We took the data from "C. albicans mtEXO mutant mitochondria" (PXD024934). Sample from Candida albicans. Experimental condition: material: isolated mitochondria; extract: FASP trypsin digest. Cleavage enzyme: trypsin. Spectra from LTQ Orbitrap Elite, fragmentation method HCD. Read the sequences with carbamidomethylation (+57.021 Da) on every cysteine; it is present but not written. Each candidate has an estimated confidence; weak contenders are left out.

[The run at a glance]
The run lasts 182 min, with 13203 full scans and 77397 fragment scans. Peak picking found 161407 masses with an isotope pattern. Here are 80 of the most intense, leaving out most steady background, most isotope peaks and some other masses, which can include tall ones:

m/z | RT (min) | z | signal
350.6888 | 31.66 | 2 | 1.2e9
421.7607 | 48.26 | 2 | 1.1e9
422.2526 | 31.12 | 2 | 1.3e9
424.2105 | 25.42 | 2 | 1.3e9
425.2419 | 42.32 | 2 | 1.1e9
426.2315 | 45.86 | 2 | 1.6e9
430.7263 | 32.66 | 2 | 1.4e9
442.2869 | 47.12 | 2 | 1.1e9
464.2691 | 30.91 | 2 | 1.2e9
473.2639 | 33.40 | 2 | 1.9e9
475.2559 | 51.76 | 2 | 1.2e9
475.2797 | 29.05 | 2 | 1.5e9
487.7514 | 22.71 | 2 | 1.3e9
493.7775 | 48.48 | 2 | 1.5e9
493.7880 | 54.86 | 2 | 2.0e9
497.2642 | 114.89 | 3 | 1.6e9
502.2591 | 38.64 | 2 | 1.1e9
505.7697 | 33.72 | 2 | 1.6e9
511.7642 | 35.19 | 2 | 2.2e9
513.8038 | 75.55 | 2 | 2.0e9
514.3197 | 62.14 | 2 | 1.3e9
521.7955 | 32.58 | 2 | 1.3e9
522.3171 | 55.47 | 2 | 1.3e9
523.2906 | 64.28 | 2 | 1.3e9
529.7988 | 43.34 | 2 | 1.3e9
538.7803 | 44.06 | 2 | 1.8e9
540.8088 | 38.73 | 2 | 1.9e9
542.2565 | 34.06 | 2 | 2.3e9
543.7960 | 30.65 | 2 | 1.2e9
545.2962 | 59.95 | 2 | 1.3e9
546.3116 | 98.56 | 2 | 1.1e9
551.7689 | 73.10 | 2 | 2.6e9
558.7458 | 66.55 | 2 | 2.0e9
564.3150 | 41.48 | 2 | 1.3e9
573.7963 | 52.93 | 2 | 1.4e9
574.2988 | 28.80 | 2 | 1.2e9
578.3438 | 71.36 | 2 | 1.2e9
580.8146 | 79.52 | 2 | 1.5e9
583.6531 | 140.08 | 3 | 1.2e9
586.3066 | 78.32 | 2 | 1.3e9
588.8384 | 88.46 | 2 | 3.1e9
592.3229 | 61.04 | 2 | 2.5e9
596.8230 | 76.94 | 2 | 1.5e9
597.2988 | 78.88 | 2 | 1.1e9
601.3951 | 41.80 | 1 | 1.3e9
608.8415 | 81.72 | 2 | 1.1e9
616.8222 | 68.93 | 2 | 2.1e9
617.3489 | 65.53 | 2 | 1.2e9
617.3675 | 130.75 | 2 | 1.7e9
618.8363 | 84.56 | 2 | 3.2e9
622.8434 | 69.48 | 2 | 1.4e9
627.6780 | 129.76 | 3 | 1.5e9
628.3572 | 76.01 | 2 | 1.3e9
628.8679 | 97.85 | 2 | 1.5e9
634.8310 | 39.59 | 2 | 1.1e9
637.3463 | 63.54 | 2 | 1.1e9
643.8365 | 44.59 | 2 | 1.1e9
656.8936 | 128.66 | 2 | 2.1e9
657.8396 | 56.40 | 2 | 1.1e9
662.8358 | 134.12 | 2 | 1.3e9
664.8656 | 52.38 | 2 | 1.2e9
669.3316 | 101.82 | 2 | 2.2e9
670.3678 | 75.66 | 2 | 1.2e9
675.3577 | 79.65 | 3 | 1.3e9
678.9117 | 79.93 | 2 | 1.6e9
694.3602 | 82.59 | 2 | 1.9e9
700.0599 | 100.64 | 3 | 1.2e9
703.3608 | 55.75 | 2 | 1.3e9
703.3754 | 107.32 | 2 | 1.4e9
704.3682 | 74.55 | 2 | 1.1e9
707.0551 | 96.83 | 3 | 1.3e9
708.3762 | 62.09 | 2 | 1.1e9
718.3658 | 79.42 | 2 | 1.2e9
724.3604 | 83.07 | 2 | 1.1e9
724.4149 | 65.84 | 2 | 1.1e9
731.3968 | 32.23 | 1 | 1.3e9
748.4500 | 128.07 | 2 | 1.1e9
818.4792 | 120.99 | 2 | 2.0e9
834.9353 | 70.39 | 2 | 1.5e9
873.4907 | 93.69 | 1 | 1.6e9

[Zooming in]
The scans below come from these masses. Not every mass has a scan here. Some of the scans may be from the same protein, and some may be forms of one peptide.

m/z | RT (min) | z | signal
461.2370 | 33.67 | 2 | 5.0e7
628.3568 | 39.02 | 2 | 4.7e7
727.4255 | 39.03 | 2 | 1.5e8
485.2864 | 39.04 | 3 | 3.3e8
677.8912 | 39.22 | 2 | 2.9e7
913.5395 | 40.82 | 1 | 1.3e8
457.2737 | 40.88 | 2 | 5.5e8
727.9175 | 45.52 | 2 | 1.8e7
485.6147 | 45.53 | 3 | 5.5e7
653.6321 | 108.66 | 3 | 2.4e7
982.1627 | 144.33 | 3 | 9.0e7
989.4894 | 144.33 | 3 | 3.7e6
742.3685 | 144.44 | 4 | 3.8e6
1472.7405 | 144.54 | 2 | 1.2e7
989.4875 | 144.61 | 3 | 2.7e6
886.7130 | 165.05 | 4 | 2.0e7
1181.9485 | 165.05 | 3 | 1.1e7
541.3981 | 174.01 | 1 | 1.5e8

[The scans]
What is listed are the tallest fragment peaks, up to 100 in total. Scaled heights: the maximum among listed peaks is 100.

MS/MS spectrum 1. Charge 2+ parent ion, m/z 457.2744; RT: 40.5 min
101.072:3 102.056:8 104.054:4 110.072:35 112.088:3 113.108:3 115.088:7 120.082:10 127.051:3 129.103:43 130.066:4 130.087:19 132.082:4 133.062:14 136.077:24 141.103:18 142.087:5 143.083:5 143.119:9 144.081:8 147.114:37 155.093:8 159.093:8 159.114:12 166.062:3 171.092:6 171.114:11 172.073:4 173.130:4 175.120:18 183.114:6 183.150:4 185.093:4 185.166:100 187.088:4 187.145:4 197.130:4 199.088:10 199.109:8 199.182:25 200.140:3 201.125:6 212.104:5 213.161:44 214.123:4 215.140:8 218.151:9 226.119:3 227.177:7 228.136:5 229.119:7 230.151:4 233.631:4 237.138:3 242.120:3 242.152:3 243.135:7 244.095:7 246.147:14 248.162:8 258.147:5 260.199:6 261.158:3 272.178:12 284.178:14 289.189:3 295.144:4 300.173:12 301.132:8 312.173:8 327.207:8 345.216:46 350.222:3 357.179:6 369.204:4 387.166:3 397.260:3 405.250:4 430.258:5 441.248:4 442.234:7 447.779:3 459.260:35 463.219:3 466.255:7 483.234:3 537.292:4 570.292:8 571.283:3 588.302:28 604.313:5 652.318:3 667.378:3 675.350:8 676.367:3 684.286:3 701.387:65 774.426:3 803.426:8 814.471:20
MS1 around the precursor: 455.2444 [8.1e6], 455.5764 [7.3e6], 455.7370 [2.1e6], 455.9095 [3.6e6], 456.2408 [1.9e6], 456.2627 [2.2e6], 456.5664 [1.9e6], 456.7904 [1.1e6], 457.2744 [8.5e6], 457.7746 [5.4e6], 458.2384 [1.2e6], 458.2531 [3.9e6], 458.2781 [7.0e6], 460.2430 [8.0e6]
Proposed peptide: VLIENPTK (0.99)
Source protein: Mam33p (MAM33, A0A1D8PRG4)
Matched peaks: 147.114 is y(1) | 248.162 is y(2) | 345.216 is y(3) | 459.260 is y(4) | 588.302 is y(5) | 701.387 is y(6) | 814.471 is y(7) | 213.161 is b(2) | 129.103 is y(1)-H2O | 130.087 is y(1)-NH3 | 230.151 is y(2)-H2O | 327.207 is y(3)-H2O | 441.248 is y(4)-H2O | 442.234 is y(4)-NH3 | 570.292 is y(5)-H2O | 185.166 is a(2) | 171.114 is int PT-CO | 199.109 is int PT | 199.182 is int LI-CO | 212.104 is int NP | 215.140 is int IE-CO | 227.177 is int LI | 243.135 is int IE | 244.095 is int EN | 357.179 is int IEN | 102.056 is imm E

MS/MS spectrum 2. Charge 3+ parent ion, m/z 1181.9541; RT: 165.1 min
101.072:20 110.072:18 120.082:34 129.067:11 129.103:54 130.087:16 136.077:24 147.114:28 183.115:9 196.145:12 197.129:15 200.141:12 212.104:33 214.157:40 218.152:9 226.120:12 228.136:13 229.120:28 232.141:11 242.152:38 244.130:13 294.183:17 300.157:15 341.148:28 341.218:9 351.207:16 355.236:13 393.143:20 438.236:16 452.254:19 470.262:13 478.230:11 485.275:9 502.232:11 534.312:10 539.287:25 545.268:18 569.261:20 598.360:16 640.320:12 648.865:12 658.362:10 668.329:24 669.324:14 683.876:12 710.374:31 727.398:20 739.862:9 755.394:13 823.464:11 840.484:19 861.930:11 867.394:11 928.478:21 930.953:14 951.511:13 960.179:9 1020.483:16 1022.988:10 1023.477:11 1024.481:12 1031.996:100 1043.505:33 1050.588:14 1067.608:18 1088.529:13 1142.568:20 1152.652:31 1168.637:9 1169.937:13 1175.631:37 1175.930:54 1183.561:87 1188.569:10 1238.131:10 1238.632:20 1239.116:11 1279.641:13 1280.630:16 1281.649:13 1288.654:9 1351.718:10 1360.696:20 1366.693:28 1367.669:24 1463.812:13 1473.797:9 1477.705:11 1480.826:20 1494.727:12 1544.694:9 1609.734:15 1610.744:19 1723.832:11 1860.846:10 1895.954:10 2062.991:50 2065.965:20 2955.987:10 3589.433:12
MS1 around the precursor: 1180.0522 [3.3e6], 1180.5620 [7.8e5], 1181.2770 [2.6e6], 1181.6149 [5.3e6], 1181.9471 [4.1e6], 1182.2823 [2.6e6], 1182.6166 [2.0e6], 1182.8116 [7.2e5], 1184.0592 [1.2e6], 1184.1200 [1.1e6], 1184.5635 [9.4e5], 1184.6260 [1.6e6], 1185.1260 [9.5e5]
Proposed peptide: QILDKELQVVEAIPNELDQSHVDFLETSGFK as its M+2 isotope (0.98)
Source protein: Mam33p (MAM33, A0A1D8PRG4)
Matched peaks: 147.114 is y(1) | 294.183 is y(2) | 351.207 is y(3) | 438.236 is y(4) | 539.287 is y(5) | 668.329 is y(6) | 928.478 is y(8) | 1043.505 is y(9) | 1142.568 is y(10) | 1279.641 is y(11) | 640.320 is y(11)^2+ | 1494.727 is y(13) | 1609.734 is y(14) | 861.930 is y(15)^2+ | 2062.991 is y(18) | 1031.996 is y(18)^2+ | 1088.529 is y(19)^2+ | 1188.569 is y(21)^2+ | 242.152 is b(2) | 355.236 is b(3) | 470.262 is b(4) | 598.360 is b(5) | 727.398 is b(6) | 840.484 is b(7) | 1067.608 is b(9) | 534.312 is b(9)^2+ | 683.876 is b(12)^2+ | 129.103 is y(1)-H2O | 130.087 is y(1)-NH3 | 1477.705 is y(13)-NH3 | 1022.988 is y(18)-H2O^2+ | 1023.477 is y(18)-NH3^2+ | 452.254 is b(4)-H2O | 710.374 is b(6)-NH3 | 823.464 is b(7)-NH3 | 951.511 is b(8)-NH3 | 1050.588 is b(9)-NH3 | 101.072 is a(1) | 214.157 is a(2) | 200.141 is int QV-CO | 212.104 is int PN | 228.136 is int QV | 229.120 is int LD | 244.130 is int DK | 300.157 is int VEA | 341.148 is int PNE | 341.218 is int LQV | 569.261 is int PNELD | 110.072 is imm H | 120.082 is imm F | 1610.744 is y(14) iso1

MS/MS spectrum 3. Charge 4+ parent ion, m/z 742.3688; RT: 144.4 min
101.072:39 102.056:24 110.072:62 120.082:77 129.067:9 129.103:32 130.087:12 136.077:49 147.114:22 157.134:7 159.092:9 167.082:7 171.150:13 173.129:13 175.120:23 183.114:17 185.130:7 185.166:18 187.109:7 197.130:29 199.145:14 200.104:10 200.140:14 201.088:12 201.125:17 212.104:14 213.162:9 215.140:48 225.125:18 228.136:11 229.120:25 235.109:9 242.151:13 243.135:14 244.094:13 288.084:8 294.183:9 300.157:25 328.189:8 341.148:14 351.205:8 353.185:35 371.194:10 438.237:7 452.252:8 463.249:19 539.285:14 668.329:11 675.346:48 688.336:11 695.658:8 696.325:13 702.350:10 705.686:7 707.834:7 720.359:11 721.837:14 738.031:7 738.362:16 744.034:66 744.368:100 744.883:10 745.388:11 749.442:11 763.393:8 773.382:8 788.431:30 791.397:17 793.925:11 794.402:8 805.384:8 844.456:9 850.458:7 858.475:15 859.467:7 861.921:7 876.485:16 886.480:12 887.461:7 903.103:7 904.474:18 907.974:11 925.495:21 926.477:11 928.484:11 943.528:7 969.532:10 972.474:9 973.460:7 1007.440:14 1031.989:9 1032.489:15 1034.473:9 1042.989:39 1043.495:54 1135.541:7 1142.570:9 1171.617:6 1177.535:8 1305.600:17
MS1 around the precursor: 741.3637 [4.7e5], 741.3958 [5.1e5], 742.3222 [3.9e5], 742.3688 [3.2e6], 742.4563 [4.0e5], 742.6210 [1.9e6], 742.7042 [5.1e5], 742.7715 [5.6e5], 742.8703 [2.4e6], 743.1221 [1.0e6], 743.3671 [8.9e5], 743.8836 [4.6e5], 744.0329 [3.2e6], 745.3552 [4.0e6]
Proposed peptide: ELQVVEAIPNELDQSHVDFLETSGFK with a sodium ion in place of a proton (+21.982 Da); the site is not settled (0.90)
Source protein: Mam33p (MAM33, A0A1D8PRG4)
Matched peaks: 147.114 is y(1) | 294.183 is y(2) | 351.205 is y(3) | 438.237 is y(4) | 539.285 is y(5) | 668.329 is y(6) | 928.484 is y(8) | 1142.570 is y(10) | 805.384 is y(14)^2+ | 861.921 is y(15)^2+ | 1031.989 is y(18)^2+ | 688.336 is y(18)^3+ | 243.135 is b(2) | 371.194 is b(3) | 720.359 is b(6) | 791.397 is b(7) | 904.474 is b(8) | 129.103 is y(1)-H2O | 130.087 is y(1)-NH3 | 225.125 is b(2)-H2O | 353.185 is b(3)-H2O | 452.252 is b(4)-H2O | 702.350 is b(6)-H2O | 773.382 is b(7)-H2O | 887.461 is b(8)-NH3 | 102.056 is a(1) | 215.140 is a(2) | 876.485 is a(8) | 341.148 is int PNE | 101.072 is imm Q | 110.072 is imm H | 120.082 is imm F | 1032.489 is y(18)^2+ iso1

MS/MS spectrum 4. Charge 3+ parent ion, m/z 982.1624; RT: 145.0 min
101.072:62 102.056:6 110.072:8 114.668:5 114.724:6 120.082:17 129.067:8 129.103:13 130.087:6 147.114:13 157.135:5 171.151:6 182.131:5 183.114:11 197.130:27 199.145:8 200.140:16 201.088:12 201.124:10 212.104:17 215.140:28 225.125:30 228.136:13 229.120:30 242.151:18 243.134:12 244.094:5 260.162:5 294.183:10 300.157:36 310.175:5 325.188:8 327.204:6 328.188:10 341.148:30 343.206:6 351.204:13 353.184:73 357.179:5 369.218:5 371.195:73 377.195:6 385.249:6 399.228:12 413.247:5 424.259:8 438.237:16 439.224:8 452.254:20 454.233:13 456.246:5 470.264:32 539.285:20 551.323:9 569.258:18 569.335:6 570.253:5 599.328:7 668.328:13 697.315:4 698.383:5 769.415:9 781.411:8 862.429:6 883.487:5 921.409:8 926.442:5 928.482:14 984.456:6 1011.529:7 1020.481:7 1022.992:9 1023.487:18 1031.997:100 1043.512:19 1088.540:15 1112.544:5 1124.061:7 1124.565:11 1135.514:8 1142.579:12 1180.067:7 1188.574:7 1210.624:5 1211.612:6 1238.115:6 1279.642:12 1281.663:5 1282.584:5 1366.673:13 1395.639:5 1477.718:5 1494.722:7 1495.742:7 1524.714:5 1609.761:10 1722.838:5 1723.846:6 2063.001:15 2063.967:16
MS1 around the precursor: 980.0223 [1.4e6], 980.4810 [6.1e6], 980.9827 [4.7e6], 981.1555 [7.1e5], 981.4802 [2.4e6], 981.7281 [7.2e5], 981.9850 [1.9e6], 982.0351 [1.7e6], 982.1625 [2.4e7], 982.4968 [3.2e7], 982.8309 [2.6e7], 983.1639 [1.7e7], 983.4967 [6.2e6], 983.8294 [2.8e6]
Against scan 3, the neutral mass is about 21.98 Da lighter. The peaks in common include that scan's y(2), y(3), y(4), y(5), y(6), y(8), y(10) and y(18)^2+. Moved by the same mass: that scan's b(6) to 698.383, b(7) to 769.415.
Proposed peptide: ELQVVEAIPNELDQSHVDFLETSGFK (0.99)
Source protein: Mam33p (MAM33, A0A1D8PRG4)
Matched peaks: 147.114 is y(1) | 294.183 is y(2) | 351.204 is y(3) | 438.237 is y(4) | 539.285 is y(5) | 668.328 is y(6) | 781.411 is y(7) | 928.482 is y(8) | 1043.512 is y(9) | 1142.579 is y(10) | 1279.642 is y(11) | 1366.673 is y(12) | 1494.722 is y(13) | 1609.761 is y(14) | 1722.838 is y(15) | 926.442 is y(16)^2+ | 2063.001 is y(18) | 1031.997 is y(18)^2+ | 1088.540 is y(19)^2+ | 1124.061 is y(20)^2+ | 1188.574 is y(21)^2+ | 1238.115 is y(22)^2+ | 243.134 is b(2) | 371.195 is b(3) | 470.264 is b(4) | 569.335 is b(5) | 698.383 is b(6) | 769.415 is b(7) | 129.103 is y(1)-H2O | 130.087 is y(1)-NH3 | 1124.565 is y(10)-H2O | 1477.718 is y(13)-NH3 | 1022.992 is y(18)-H2O^2+ | 1023.487 is y(18)-NH3^2+ | 1180.067 is y(21)-NH3^2+ | 225.125 is b(2)-H2O | 353.184 is b(3)-H2O | 452.254 is b(4)-H2O | 551.323 is b(5)-H2O | 102.056 is a(1) | 215.140 is a(2) | 171.151 is int VV-CO | 199.145 is int VV | 200.140 is int QV-CO | 201.088 is int EA | 201.124 is int VE-CO | 212.104 is int PN | 228.136 is int QV | 229.120 is int VE | 242.151 is int LQ | 244.094 is int NE | 300.157 is int VEA | 310.175 is int VVE-H2O | 325.188 is int IPN | 327.204 is int QVV | 328.188 is int VVE | 341.148 is int PNE | 357.179 is int NEL | 399.228 is int VVEA | 454.233 is int IPNE | 456.246 is int QVVE | 569.258 is int PNELD | 697.315 is int PNELDQ | 101.072 is imm Q | 110.072 is imm H | 120.082 is imm F | 1723.846 is y(15) iso1

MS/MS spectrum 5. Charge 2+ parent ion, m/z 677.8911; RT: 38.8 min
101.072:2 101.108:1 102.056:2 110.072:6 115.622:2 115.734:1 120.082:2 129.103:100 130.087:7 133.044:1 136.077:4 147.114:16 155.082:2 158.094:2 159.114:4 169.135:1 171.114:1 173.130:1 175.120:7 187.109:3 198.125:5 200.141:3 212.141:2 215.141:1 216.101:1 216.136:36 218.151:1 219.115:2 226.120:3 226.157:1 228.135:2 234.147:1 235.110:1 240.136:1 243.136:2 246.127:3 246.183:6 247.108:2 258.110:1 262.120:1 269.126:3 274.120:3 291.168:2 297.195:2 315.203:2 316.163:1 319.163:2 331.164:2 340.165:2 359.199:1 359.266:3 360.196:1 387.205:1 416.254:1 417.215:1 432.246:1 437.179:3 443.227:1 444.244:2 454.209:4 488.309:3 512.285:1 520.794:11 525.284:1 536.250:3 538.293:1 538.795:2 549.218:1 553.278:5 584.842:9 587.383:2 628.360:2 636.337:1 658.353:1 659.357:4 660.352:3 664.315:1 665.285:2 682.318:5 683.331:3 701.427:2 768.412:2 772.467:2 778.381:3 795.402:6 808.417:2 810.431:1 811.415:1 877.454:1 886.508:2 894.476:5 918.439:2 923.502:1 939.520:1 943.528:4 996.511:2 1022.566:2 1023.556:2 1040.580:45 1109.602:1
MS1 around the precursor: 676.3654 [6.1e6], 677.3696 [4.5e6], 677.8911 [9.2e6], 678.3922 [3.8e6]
Proposed peptide: VSKPGNANVELVK (0.99)
Source protein: Mam33p (MAM33, A0A1D8PRG4)
Matched peaks: 147.114 is y(1) | 246.183 is y(2) | 359.266 is y(3) | 488.309 is y(4) | 587.383 is y(5) | 701.427 is y(6) | 772.467 is y(7) | 886.508 is y(8) | 943.528 is y(9) | 1040.580 is y(10) | 520.794 is y(10)^2+ | 584.842 is y(11)^2+ | 628.360 is y(12)^2+ | 187.109 is b(2) | 315.203 is b(3) | 768.412 is b(8) | 996.511 is b(10) | 1109.602 is b(11) | 129.103 is y(1)-H2O | 130.087 is y(1)-NH3 | 1022.566 is y(10)-H2O | 1023.556 is y(10)-NH3 | 512.285 is y(10)-NH3^2+ | 297.195 is b(3)-H2O | 159.114 is a(2) | 269.126 is int PGN | 340.165 is int PGNA | 454.209 is int PGNAN | 553.278 is int PGNANV | 101.108 is imm K | 102.056 is imm E

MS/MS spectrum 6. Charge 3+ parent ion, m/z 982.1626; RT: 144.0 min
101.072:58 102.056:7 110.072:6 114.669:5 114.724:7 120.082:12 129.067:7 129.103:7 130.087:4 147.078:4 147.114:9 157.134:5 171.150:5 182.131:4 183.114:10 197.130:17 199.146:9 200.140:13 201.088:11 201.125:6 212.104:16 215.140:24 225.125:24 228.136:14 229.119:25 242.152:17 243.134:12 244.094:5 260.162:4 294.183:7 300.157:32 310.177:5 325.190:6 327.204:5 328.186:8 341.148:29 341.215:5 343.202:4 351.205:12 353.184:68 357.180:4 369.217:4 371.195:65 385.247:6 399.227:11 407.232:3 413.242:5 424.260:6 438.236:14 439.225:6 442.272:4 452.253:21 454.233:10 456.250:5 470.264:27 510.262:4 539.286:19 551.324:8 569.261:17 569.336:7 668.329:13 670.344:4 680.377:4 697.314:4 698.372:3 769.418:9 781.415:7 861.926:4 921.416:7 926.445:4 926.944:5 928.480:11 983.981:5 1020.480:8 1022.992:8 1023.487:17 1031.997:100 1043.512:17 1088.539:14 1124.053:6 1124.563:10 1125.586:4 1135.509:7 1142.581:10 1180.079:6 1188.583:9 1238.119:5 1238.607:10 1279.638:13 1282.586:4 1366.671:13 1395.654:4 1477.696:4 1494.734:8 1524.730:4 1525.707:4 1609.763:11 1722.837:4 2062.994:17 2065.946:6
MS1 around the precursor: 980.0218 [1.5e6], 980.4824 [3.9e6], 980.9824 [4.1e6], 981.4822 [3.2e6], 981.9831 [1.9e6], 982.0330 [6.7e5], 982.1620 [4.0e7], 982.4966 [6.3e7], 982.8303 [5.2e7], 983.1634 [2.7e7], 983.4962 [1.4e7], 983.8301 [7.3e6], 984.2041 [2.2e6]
The same precursor as scan 4. Recurring here: scan 4's y(15), y(16)^2+, y(18), y(18)^2+, y(19)^2+, y(20)^2+, y(21)^2+ and y(22)^2+.
Proposed peptide: ELQVVEAIPNELDQSHVDFLETSGFK (0.99)
Source protein: Mam33p (MAM33, A0A1D8PRG4)
Matched peaks: 147.114 is y(1) | 294.183 is y(2) | 351.205 is y(3) | 438.236 is y(4) | 539.286 is y(5) | 668.329 is y(6) | 781.415 is y(7) | 928.480 is y(8) | 1043.512 is y(9) | 1142.581 is y(10) | 1279.638 is y(11) | 1366.671 is y(12) | 1494.734 is y(13) | 1609.763 is y(14) | 1722.837 is y(15) | 861.926 is y(15)^2+ | 926.445 is y(16)^2+ | 2062.994 is y(18) | 1031.997 is y(18)^2+ | 1088.539 is y(19)^2+ | 1124.053 is y(20)^2+ | 1188.583 is y(21)^2+ | 1238.119 is y(22)^2+ | 243.134 is b(2) | 371.195 is b(3) | 470.264 is b(4) | 569.336 is b(5) | 698.372 is b(6) | 769.418 is b(7) | 129.103 is y(1)-H2O | 130.087 is y(1)-NH3 | 1124.563 is y(10)-H2O | 1477.696 is y(13)-NH3 | 1022.992 is y(18)-H2O^2+ | 1023.487 is y(18)-NH3^2+ | 225.125 is b(2)-H2O | 353.184 is b(3)-H2O | 452.253 is b(4)-H2O | 551.324 is b(5)-H2O | 102.056 is a(1) | 215.140 is a(2) | 343.202 is a(3) | 442.272 is a(4) | 171.150 is int VV-CO | 199.146 is int VV | 200.140 is int QV-CO | 201.088 is int EA | 201.125 is int VE-CO | 212.104 is int PN | 228.136 is int QV | 229.119 is int VE | 242.152 is int LQ | 244.094 is int NE | 300.157 is int VEA | 310.177 is int VVE-H2O | 325.190 is int IPN | 327.204 is int QVV | 328.186 is int VVE | 341.148 is int PNE | 357.180 is int NEL | 399.227 is int VVEA | 413.242 is int VEAI | 454.233 is int IPNE | 456.250 is int QVVE | 569.261 is int PNELD | 101.072 is imm Q | 110.072 is imm H | 120.082 is imm F | 926.944 is y(16)^2+ iso1

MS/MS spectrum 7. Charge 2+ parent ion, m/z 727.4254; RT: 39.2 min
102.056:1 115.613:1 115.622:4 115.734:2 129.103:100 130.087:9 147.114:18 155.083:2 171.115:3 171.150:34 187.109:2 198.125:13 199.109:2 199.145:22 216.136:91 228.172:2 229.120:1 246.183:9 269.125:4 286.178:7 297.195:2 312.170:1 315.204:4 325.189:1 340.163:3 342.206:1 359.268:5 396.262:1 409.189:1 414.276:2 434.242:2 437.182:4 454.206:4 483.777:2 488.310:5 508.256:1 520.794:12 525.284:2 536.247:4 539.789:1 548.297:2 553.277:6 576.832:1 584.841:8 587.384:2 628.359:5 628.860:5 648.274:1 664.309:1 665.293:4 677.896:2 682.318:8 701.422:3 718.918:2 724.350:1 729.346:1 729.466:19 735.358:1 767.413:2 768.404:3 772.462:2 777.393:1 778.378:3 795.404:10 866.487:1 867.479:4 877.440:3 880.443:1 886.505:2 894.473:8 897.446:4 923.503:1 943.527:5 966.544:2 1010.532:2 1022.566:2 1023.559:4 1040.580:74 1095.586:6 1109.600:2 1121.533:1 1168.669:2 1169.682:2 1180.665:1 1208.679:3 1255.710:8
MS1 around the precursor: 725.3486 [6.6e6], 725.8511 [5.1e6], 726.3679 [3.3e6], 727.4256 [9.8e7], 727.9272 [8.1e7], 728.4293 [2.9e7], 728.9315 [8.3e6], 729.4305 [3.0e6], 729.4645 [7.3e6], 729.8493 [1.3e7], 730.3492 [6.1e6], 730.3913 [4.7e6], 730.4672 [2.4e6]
Relative to scan 5, this peptide measures about 99.07 Da heavier. Recurring here: scan 5's y(6), y(7), y(8), y(9), y(10), y(10)^2+, y(11)^2+ and y(12)^2+. Moved by the same mass: scan 5's b(2) to 286.178 (b(3) here), b(3) to 414.276 (b(4) here), b(8) to 867.479 (b(9) here), b(10) to 1095.586 (b(11) here), b(11) to 1208.679 (b(12) here).
Proposed peptide: VVSKPGNANVELVK (0.99)
Source protein: Mam33p (MAM33, A0A1D8PRG4)
Matched peaks: 147.114 is y(1) | 246.183 is y(2) | 359.268 is y(3) | 488.310 is y(4) | 587.384 is y(5) | 701.422 is y(6) | 772.462 is y(7) | 886.505 is y(8) | 943.527 is y(9) | 1040.580 is y(10) | 520.794 is y(10)^2+ | 1168.669 is y(11) | 584.841 is y(11)^2+ | 1255.710 is y(12) | 628.359 is y(12)^2+ | 677.896 is y(13)^2+ | 199.145 is b(2) | 286.178 is b(3) | 414.276 is b(4) | 867.479 is b(9) | 434.242 is b(9)^2+ | 966.544 is b(10) | 483.777 is b(10)^2+ | 1095.586 is b(11) | 548.297 is b(11)^2+ | 1208.679 is b(12) | 129.103 is y(1)-H2O | 130.087 is y(1)-NH3 | 228.172 is y(2)-H2O | 1022.566 is y(10)-H2O | 1023.559 is y(10)-NH3 | 396.262 is b(4)-H2O | 539.789 is b(11)-NH3^2+ | 171.150 is a(2) | 718.918 is prec-NH3^2+ | 155.083 is int PG | 187.109 is int VS | 198.125 is int SK-H2O | 216.136 is int SK | 229.120 is int VE | 269.125 is int PGN | 297.195 is int VSK-H2O | 315.204 is int VSK | 340.163 is int PGNA | 342.206 is int VEL | 454.206 is int PGNAN | 553.277 is int PGNANV | 102.056 is imm E | 628.860 is y(12)^2+ iso1 | 1169.682 is y(11) iso1

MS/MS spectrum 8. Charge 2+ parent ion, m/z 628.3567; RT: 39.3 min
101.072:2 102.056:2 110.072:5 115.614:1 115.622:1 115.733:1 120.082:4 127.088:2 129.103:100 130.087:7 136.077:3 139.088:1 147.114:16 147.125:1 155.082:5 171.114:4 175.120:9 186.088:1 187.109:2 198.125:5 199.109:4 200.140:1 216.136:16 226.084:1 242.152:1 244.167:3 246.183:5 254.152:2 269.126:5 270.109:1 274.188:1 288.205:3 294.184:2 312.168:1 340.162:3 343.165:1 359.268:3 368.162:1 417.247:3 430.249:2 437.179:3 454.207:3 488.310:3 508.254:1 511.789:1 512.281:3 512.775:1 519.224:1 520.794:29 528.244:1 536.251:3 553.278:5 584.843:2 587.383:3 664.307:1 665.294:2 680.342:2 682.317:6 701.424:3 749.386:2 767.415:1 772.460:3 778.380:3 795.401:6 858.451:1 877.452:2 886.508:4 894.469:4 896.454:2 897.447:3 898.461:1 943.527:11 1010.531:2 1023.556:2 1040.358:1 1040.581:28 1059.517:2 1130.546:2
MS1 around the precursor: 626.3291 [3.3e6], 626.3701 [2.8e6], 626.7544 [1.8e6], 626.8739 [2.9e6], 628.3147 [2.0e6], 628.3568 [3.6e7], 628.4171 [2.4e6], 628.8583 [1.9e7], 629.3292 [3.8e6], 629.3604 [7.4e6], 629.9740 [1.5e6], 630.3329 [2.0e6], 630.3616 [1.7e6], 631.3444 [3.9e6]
Relative to scan 5, the neutral mass is about 99.07 Da lighter. Shared peaks include that scan's y(5), y(6), y(7), y(8), y(9), y(10), y(10)^2+ and y(11)^2+. Moved by the same mass: that scan's b(3) to 216.136 (b(2) here), b(10) to 897.447 (b(9) here), b(11) to 1010.531 (b(10) here).
Proposed peptide: SKPGNANVELVK (0.99)
Source protein: Mam33p (MAM33, A0A1D8PRG4)
Matched peaks: 147.114 is y(1) | 246.183 is y(2) | 359.268 is y(3) | 488.310 is y(4) | 587.383 is y(5) | 701.424 is y(6) | 772.460 is y(7) | 886.508 is y(8) | 943.527 is y(9) | 1040.581 is y(10) | 520.794 is y(10)^2+ | 584.843 is y(11)^2+ | 216.136 is b(2) | 897.447 is b(9) | 1010.531 is b(10) | 129.103 is y(1)-H2O | 130.087 is y(1)-NH3 | 1023.556 is y(10)-NH3 | 511.789 is y(10)-H2O^2+ | 512.281 is y(10)-NH3^2+ | 198.125 is b(2)-H2O | 199.109 is b(2)-NH3 | 269.126 is int PGN | 340.162 is int PGNA | 343.165 is int NVE | 454.207 is int PGNAN | 553.278 is int PGNANV | 102.056 is imm E

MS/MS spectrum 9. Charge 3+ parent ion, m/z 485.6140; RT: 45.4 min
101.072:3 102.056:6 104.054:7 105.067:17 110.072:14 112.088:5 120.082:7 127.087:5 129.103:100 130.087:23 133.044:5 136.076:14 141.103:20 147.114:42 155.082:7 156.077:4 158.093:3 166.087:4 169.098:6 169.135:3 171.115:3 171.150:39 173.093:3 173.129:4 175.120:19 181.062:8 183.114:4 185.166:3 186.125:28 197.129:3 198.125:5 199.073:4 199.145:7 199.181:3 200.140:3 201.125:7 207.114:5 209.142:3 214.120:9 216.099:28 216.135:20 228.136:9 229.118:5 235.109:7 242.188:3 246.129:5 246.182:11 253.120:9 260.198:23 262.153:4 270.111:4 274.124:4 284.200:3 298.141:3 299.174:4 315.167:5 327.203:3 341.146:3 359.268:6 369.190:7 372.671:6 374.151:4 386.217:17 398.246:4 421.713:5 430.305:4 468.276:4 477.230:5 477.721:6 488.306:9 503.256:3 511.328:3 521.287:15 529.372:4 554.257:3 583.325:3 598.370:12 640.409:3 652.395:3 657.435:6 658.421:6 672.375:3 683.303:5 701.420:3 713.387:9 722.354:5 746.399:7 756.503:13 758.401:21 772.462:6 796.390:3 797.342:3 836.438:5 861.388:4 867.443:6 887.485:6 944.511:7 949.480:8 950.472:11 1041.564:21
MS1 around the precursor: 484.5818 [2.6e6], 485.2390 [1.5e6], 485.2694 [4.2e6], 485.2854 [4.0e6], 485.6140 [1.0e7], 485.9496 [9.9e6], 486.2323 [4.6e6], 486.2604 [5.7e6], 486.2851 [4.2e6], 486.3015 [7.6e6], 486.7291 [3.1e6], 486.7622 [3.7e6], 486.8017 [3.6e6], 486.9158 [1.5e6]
Relative to scan 7, this peptide measures about 0.98 Da heavier. Shared peaks include scan 7's b(2), y(1), y(2), y(3), y(4), y(6) and y(7). Moved by the same mass, divided by the ion's charge: scan 7's y(8) to 887.485, y(9) to 944.511, y(10) to 1041.564, y(10)^2+ to 521.287.
Proposed peptide: VVSKPGN(+0.98)ANVELVK (0.98)
Source protein: Mam33p (MAM33, A0A1D8PRG4)
Matched peaks: 147.114 is y(1) | 246.182 is y(2) | 359.268 is y(3) | 488.306 is y(4) | 701.420 is y(6) | 772.462 is y(7) | 887.485 is y(8) | 944.511 is y(9) | 1041.564 is y(10) | 521.287 is y(10)^2+ | 199.145 is b(2) | 511.328 is b(5) | 129.103 is y(1)-H2O | 130.087 is y(1)-NH3 | 171.150 is a(2) | 270.111 is int PGN(+0.98) | 341.146 is int PGN(+0.98)A | 554.257 is int PGN(+0.98)ANV | 102.056 is imm E

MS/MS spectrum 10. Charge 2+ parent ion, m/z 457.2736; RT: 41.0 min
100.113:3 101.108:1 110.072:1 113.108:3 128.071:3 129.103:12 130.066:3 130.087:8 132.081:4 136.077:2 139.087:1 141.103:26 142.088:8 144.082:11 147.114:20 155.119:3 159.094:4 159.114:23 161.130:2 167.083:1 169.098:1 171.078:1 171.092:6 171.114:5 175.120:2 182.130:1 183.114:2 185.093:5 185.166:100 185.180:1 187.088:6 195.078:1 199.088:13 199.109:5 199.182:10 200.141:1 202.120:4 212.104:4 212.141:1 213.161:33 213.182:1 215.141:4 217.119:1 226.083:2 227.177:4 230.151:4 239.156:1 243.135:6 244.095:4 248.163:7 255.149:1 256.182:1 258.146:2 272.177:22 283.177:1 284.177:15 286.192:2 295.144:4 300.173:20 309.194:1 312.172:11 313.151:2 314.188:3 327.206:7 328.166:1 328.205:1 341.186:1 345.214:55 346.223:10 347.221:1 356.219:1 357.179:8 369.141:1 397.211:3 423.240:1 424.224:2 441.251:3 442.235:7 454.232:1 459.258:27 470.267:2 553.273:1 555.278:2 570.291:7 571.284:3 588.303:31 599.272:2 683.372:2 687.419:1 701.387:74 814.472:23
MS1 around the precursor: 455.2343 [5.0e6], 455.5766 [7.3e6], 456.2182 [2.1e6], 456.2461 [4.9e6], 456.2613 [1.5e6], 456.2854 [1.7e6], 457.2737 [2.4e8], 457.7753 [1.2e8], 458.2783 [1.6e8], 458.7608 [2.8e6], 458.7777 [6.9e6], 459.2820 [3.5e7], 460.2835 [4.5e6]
Same precursor as scan 1. Shared peaks include scan 1's b(2), y(1), y(2), y(3), y(4), y(5), y(6) and y(7).
Proposed peptide: VLIENPTK (0.99)
Source protein: Mam33p (MAM33, A0A1D8PRG4)
Matched peaks: 147.114 is y(1) | 248.163 is y(2) | 345.214 is y(3) | 459.258 is y(4) | 588.303 is y(5) | 701.387 is y(6) | 814.472 is y(7) | 213.161 is b(2) | 129.103 is y(1)-H2O | 130.087 is y(1)-NH3 | 230.151 is y(2)-H2O | 327.206 is y(3)-H2O | 441.251 is y(4)-H2O | 442.235 is y(4)-NH3 | 570.291 is y(5)-H2O | 683.372 is y(6)-H2O | 185.166 is a(2) | 171.114 is int PT-CO | 199.109 is int PT | 199.182 is int LI-CO | 212.104 is int NP | 215.141 is int IE-CO | 226.083 is int EN-H2O | 227.177 is int LI | 243.135 is int IE | 244.095 is int EN | 295.144 is int NPT-H2O | 313.151 is int NPT | 356.219 is int LIE | 357.179 is int IEN | 454.232 is int IENP | 470.267 is int LIEN | 101.108 is imm K

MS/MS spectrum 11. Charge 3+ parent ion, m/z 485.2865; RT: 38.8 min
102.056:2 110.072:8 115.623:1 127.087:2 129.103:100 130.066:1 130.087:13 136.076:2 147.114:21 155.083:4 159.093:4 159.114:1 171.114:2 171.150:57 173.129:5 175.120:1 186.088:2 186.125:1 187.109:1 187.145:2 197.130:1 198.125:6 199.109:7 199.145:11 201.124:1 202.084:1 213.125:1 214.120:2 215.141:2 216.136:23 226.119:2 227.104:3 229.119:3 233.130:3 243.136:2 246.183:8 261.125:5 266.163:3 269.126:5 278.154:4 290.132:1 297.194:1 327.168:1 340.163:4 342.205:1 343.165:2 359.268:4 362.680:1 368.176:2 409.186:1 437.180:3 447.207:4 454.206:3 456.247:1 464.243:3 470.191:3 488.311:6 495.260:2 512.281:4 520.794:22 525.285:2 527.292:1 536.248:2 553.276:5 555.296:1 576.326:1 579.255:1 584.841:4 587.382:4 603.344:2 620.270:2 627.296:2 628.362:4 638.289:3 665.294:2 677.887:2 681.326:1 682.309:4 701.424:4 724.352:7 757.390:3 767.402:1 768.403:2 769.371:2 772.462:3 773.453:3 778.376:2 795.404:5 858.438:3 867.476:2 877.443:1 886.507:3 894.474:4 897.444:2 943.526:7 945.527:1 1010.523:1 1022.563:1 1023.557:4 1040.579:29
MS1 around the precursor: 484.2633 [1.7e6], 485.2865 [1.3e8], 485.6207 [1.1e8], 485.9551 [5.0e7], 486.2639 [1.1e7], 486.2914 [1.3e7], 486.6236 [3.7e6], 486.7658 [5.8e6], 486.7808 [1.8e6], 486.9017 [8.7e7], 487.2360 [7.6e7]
Same neutral mass as scan 7, at another charge and at about the same time. Recurring here: scan 7's y(7), y(8), y(9), y(10), y(10)^2+, y(11)^2+, y(12)^2+ and y(13)^2+.
Proposed peptide: VVSKPGNANVELVK (0.99)
Source protein: Mam33p (MAM33, A0A1D8PRG4)
Matched peaks: 147.114 is y(1) | 246.183 is y(2) | 359.268 is y(3) | 488.311 is y(4) | 587.382 is y(5) | 701.424 is y(6) | 772.462 is y(7) | 886.507 is y(8) | 943.526 is y(9) | 1040.579 is y(10) | 520.794 is y(10)^2+ | 584.841 is y(11)^2+ | 628.362 is y(12)^2+ | 677.887 is y(13)^2+ | 199.145 is b(2) | 867.476 is b(9) | 129.103 is y(1)-H2O | 130.087 is y(1)-NH3 | 1022.563 is y(10)-H2O | 1023.557 is y(10)-NH3 | 512.281 is y(10)-NH3^2+ | 576.326 is y(11)-NH3^2+ | 171.150 is a(2) | 127.087 is int PG-CO | 155.083 is int PG | 159.114 is int VS-CO | 186.088 is int NA | 186.125 is int NV-CO | 187.109 is int VS | 198.125 is int SK-H2O | 201.124 is int VE-CO | 214.120 is int NV | 215.141 is int EL-CO | 216.136 is int SK | 229.119 is int VE | 243.136 is int EL | 269.126 is int PGN | 340.163 is int PGNA | 342.205 is int VEL | 343.165 is int NVE | 454.206 is int PGNAN | 456.247 is int NVEL | 553.276 is int PGNANV | 102.056 is imm E

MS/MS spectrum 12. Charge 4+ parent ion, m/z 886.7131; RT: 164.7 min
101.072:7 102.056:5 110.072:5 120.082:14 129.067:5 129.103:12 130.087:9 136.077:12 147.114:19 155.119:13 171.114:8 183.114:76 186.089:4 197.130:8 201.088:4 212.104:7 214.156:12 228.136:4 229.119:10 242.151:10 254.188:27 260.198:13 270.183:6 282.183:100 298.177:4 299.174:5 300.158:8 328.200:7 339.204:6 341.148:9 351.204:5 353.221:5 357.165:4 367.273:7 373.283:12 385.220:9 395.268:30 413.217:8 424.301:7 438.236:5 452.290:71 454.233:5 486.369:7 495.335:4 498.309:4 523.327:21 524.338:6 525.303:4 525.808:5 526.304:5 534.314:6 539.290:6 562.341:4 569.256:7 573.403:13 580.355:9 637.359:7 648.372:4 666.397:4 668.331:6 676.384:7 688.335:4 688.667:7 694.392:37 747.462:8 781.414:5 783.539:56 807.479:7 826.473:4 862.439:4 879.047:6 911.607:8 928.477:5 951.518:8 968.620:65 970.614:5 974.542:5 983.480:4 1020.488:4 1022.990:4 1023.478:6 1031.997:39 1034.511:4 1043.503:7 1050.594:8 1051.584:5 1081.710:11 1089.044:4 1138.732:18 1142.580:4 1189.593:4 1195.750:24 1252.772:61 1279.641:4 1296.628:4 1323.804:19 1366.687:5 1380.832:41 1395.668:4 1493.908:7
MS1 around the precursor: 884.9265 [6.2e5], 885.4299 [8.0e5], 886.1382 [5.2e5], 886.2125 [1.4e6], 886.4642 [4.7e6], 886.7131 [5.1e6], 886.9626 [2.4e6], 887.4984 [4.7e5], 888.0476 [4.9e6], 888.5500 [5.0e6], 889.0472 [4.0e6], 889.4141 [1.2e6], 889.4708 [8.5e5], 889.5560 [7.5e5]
Proposed peptide: QILDKELQVVEAIPNELDQSHVDFLETSGFK as its M+2 isotope (0.98)
Source protein: Mam33p (MAM33, A0A1D8PRG4)
Matched peaks: 147.114 is y(1) | 351.204 is y(3) | 438.236 is y(4) | 539.290 is y(5) | 668.331 is y(6) | 781.414 is y(7) | 928.477 is y(8) | 1043.503 is y(9) | 1142.580 is y(10) | 1279.641 is y(11) | 1366.687 is y(12) | 983.480 is y(17)^2+ | 1031.997 is y(18)^2+ | 688.335 is y(18)^3+ | 242.151 is b(2) | 534.314 is b(9)^2+ | 648.372 is b(11)^2+ | 129.103 is y(1)-H2O | 130.087 is y(1)-NH3 | 1022.990 is y(18)-H2O^2+ | 1023.478 is y(18)-NH3^2+ | 580.355 is b(5)-H2O | 951.518 is b(8)-NH3 | 1050.594 is b(9)-NH3 | 525.303 is b(9)-H2O^2+ | 525.808 is b(9)-NH3^2+ | 101.072 is a(1) | 214.156 is a(2) | 102.056 is imm E | 110.072 is imm H | 120.082 is imm F | 688.667 is y(18)^3+ iso1

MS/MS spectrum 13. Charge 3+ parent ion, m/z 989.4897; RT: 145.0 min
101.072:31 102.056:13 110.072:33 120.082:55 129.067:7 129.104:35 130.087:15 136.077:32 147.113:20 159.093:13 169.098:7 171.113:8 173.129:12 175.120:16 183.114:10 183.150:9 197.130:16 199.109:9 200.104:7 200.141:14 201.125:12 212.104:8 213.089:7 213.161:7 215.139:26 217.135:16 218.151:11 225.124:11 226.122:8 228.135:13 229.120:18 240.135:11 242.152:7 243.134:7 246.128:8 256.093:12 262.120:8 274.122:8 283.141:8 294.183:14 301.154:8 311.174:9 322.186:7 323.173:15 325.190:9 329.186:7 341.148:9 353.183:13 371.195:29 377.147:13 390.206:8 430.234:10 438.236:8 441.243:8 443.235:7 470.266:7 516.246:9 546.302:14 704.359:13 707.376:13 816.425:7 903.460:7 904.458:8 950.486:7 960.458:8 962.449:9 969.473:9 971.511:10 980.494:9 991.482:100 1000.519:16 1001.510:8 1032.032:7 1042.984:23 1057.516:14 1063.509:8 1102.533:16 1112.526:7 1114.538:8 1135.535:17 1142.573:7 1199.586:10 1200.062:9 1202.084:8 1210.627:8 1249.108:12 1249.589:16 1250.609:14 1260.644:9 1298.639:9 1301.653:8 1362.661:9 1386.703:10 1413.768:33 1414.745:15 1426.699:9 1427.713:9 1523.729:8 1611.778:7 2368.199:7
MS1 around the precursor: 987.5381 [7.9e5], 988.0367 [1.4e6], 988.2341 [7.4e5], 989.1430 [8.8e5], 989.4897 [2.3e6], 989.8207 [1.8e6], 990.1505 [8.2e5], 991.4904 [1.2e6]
Proposed peptide: ELQVVEAIPNELDQSHVDFLETSGFK and a sodium ion in place of a proton (+21.982 Da), position not fixed by the fragments (0.40); or none of these (0.60)
Source protein: Mam33p (MAM33, A0A1D8PRG4), if the peptide is right
Matched peaks: 147.113 is y(1) | 294.183 is y(2) | 438.236 is y(4) | 1142.573 is y(10) | 1199.586 is y(21)^2+ | 1249.108 is y(22)^2+ | 1298.639 is y(23)^2+ | 1362.661 is y(24)^2+ | 243.134 is b(2) | 371.195 is b(3) | 470.266 is b(4) | 904.458 is b(8) | 1001.510 is b(9) | 129.104 is y(1)-H2O | 130.087 is y(1)-NH3 | 225.124 is b(2)-H2O | 353.183 is b(3)-H2O | 102.056 is a(1) | 215.139 is a(2) | 325.190 is int IPN | 341.148 is int PNE | 390.206 is int FLE | 101.072 is imm Q | 110.072 is imm H | 120.082 is imm F

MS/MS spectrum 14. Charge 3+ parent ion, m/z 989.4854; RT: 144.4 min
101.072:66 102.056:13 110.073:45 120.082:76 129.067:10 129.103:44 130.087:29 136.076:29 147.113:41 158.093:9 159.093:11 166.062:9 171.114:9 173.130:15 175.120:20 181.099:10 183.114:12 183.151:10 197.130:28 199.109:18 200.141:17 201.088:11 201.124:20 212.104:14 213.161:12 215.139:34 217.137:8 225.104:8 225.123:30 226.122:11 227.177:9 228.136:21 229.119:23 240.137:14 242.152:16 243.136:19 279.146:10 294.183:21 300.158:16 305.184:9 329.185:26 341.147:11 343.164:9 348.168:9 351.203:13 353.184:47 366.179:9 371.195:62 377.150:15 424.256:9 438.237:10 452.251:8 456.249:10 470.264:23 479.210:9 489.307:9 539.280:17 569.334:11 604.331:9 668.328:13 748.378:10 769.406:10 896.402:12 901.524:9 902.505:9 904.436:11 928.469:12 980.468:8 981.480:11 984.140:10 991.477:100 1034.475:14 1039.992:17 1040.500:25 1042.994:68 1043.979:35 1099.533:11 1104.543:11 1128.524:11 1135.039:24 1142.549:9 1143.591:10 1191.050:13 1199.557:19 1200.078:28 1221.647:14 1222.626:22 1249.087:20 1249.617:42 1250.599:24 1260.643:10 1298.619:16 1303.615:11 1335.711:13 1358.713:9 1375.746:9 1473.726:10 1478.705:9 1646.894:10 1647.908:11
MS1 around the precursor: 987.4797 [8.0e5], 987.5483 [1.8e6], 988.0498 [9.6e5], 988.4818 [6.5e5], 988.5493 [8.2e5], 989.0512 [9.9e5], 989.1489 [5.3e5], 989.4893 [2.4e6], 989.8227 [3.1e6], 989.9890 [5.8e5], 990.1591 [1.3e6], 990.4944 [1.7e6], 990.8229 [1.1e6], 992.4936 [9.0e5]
The same neutral mass as scan 3, at another charge and at about the same time. A modification may sit on another residue here, which would move the fragments between the two sites. Recurring here: scan 3's b(3), y(1), y(2), y(3), y(4), y(5), y(6) and y(8).
Proposed peptide: ELQVVEAIPNELDQSHVDFLETSGFK plus a sodium ion in place of a proton (+21.982 Da), site not determined (0.90)
Source protein: Mam33p (MAM33, A0A1D8PRG4)
Matched peaks: 147.113 is y(1) | 294.183 is y(2) | 351.203 is y(3) | 438.237 is y(4) | 539.280 is y(5) | 668.328 is y(6) | 928.469 is y(8) | 1042.994 is y(18)^2+ | 1099.533 is y(19)^2+ | 1135.039 is y(20)^2+ | 1199.557 is y(21)^2+ | 1249.087 is y(22)^2+ | 1298.619 is y(23)^2+ | 243.136 is b(2) | 371.195 is b(3) | 470.264 is b(4) | 569.334 is b(5) | 769.406 is b(7) | 1222.626 is b(11) | 1335.711 is b(12) | 129.103 is y(1)-H2O | 130.087 is y(1)-NH3 | 1034.475 is y(18)-NH3^2+ | 1191.050 is y(21)-NH3^2+ | 225.123 is b(2)-H2O | 353.184 is b(3)-H2O | 452.251 is b(4)-H2O | 904.436 is b(16)-NH3^2+ | 102.056 is a(1) | 215.139 is a(2) | 200.141 is int QV-CO | 201.088 is int EA | 201.124 is int VE-CO | 212.104 is int PN | 228.136 is int QV | 229.119 is int VE | 242.152 is int LQ | 300.158 is int VEA | 341.147 is int PNE | 456.249 is int QVVE | 101.072 is imm Q | 110.073 is imm H | 120.082 is imm F

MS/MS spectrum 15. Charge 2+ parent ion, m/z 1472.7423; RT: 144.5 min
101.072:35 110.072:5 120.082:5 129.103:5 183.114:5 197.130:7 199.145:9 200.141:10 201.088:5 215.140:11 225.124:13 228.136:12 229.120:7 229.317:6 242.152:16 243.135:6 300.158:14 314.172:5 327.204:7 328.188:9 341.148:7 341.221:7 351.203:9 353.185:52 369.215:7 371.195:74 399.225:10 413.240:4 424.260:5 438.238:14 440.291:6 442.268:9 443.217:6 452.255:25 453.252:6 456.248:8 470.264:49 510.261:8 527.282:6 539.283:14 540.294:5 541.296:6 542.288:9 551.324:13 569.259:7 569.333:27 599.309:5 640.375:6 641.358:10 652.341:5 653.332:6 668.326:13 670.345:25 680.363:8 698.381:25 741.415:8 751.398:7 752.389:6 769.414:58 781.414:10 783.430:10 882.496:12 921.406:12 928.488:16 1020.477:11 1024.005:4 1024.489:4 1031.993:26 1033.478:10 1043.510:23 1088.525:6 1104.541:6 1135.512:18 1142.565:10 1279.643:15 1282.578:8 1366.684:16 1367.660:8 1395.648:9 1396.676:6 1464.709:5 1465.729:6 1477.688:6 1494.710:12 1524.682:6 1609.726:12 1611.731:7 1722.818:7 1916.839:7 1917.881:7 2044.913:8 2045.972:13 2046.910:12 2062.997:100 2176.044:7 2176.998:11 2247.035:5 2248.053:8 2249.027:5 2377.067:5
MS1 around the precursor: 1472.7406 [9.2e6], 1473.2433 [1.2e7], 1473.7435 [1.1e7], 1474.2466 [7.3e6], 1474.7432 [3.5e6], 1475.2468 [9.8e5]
Same neutral mass as scan 6, at another charge. The peaks in common include that scan's y(10), y(11), y(12), y(13), y(15), y(18), y(18)^2+ and y(19)^2+.
Proposed peptide: ELQVVEAIPNELDQSHVDFLETSGFK (0.99)
Source protein: Mam33p (MAM33, A0A1D8PRG4)
Matched peaks: 351.203 is y(3) | 438.238 is y(4) | 539.283 is y(5) | 668.326 is y(6) | 781.414 is y(7) | 928.488 is y(8) | 1043.510 is y(9) | 1142.565 is y(10) | 1279.643 is y(11) | 1366.684 is y(12) | 1494.710 is y(13) | 1609.726 is y(14) | 1722.818 is y(15) | 2062.997 is y(18) | 1031.993 is y(18)^2+ | 2176.044 is y(19) | 1088.525 is y(19)^2+ | 243.135 is b(2) | 371.195 is b(3) | 470.264 is b(4) | 569.333 is b(5) | 698.381 is b(6) | 769.414 is b(7) | 882.496 is b(8) | 129.103 is y(1)-H2O | 1477.688 is y(13)-NH3 | 2045.972 is y(18)-NH3 | 225.124 is b(2)-H2O | 353.185 is b(3)-H2O | 452.255 is b(4)-H2O | 551.324 is b(5)-H2O | 680.363 is b(6)-H2O | 751.398 is b(7)-H2O | 752.389 is b(7)-NH3 | 215.140 is a(2) | 442.268 is a(4) | 741.415 is a(7) | 199.145 is int VV | 200.141 is int QV-CO | 201.088 is int EA | 228.136 is int QV | 229.120 is int VE | 242.152 is int LQ | 300.158 is int VEA | 314.172 is int EAI | 327.204 is int QVV | 328.188 is int VVE | 341.148 is int PNE | 341.221 is int LQV | 399.225 is int VVEA | 413.240 is int VEAI | 440.291 is int LQVV | 456.248 is int QVVE | 569.259 is int PNELD | 101.072 is imm Q | 110.072 is imm H | 120.082 is imm F

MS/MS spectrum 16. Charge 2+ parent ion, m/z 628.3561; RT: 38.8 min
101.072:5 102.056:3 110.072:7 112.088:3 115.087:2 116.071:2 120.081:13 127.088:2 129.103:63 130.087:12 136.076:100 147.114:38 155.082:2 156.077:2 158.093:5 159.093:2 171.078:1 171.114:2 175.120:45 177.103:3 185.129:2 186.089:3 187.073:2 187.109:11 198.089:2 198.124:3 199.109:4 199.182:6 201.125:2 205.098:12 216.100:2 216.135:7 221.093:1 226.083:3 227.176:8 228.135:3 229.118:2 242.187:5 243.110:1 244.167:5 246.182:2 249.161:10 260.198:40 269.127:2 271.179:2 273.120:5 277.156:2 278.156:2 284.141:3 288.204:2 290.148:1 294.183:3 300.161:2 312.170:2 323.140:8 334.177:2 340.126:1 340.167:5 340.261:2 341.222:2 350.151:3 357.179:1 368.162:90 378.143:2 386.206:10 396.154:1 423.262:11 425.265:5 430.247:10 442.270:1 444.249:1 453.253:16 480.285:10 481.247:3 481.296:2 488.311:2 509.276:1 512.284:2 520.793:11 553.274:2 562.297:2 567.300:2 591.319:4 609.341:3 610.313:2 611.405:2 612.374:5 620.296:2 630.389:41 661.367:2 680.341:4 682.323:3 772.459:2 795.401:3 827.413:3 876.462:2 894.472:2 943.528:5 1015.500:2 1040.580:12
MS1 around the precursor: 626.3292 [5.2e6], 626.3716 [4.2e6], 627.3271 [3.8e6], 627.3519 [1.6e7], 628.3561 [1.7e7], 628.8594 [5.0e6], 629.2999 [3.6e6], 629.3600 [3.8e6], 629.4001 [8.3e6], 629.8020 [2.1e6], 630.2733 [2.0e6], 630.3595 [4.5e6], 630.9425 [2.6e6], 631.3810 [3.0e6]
Same precursor as scan 8. Recurring here: that scan's b(2), y(1), y(2), y(4), y(7), y(9), y(10) and y(10)^2+.
Proposed peptide: SKPGNANVELVK (0.70); or none of these (0.30)
Source protein: Mam33p (MAM33, A0A1D8PRG4), if the peptide is right
Matched peaks: 147.114 is y(1) | 246.182 is y(2) | 488.311 is y(4) | 772.459 is y(7) | 943.528 is y(9) | 1040.580 is y(10) | 520.793 is y(10)^2+ | 216.135 is b(2) | 129.103 is y(1)-H2O | 130.087 is y(1)-NH3 | 512.284 is y(10)-NH3^2+ | 198.124 is b(2)-H2O | 199.109 is b(2)-NH3 | 102.056 is imm E

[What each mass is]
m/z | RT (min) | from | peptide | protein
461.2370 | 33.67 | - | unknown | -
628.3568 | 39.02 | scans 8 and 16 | SKPGNANVELVK | MAM33
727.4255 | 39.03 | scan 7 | VVSKPGNANVELVK | MAM33
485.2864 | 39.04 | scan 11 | VVSKPGNANVELVK | MAM33
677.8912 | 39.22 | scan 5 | VSKPGNANVELVK | MAM33
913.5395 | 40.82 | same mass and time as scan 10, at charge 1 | VLIENPTK | MAM33
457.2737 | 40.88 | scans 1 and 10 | VLIENPTK | MAM33
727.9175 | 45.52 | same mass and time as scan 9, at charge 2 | VVSKPGN(+0.98)ANVELVK | MAM33
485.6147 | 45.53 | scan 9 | VVSKPGN(+0.98)ANVELVK | MAM33
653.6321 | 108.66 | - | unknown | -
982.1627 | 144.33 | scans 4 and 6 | ELQVVEAIPNELDQSHVDFLETSGFK | MAM33
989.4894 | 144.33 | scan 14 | ELQVVEAIPNELDQSHVDFLETSGFK + a sodium ion in place of a proton (+21.982 Da) (site open) | MAM33
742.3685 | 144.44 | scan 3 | ELQVVEAIPNELDQSHVDFLETSGFK plus a sodium ion in place of a proton (+21.982 Da), site not determined | MAM33
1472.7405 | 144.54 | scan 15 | ELQVVEAIPNELDQSHVDFLETSGFK | MAM33
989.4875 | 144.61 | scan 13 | ELQVVEAIPNELDQSHVDFLETSGFK, carrying a sodium ion in place of a proton (+21.982 Da) at an undetermined site (only a guess) | MAM33, if the peptide is right
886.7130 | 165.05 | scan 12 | QILDKELQVVEAIPNELDQSHVDFLETSGFK as its M+2 isotope | MAM33
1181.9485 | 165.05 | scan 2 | QILDKELQVVEAIPNELDQSHVDFLETSGFK as its M+2 isotope | MAM33
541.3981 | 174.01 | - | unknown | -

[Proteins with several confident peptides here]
- Scans 1, 2, 3, 4, 5, 6, 7, 8, 9, 10, 11, 12, 14 and 15: 6 peptides of Mam33p (MAM33, A0A1D8PRG4). These scans cover residues 61-105 and 153-160 of its 264 residues. Scans 13 and 16 may belong here too.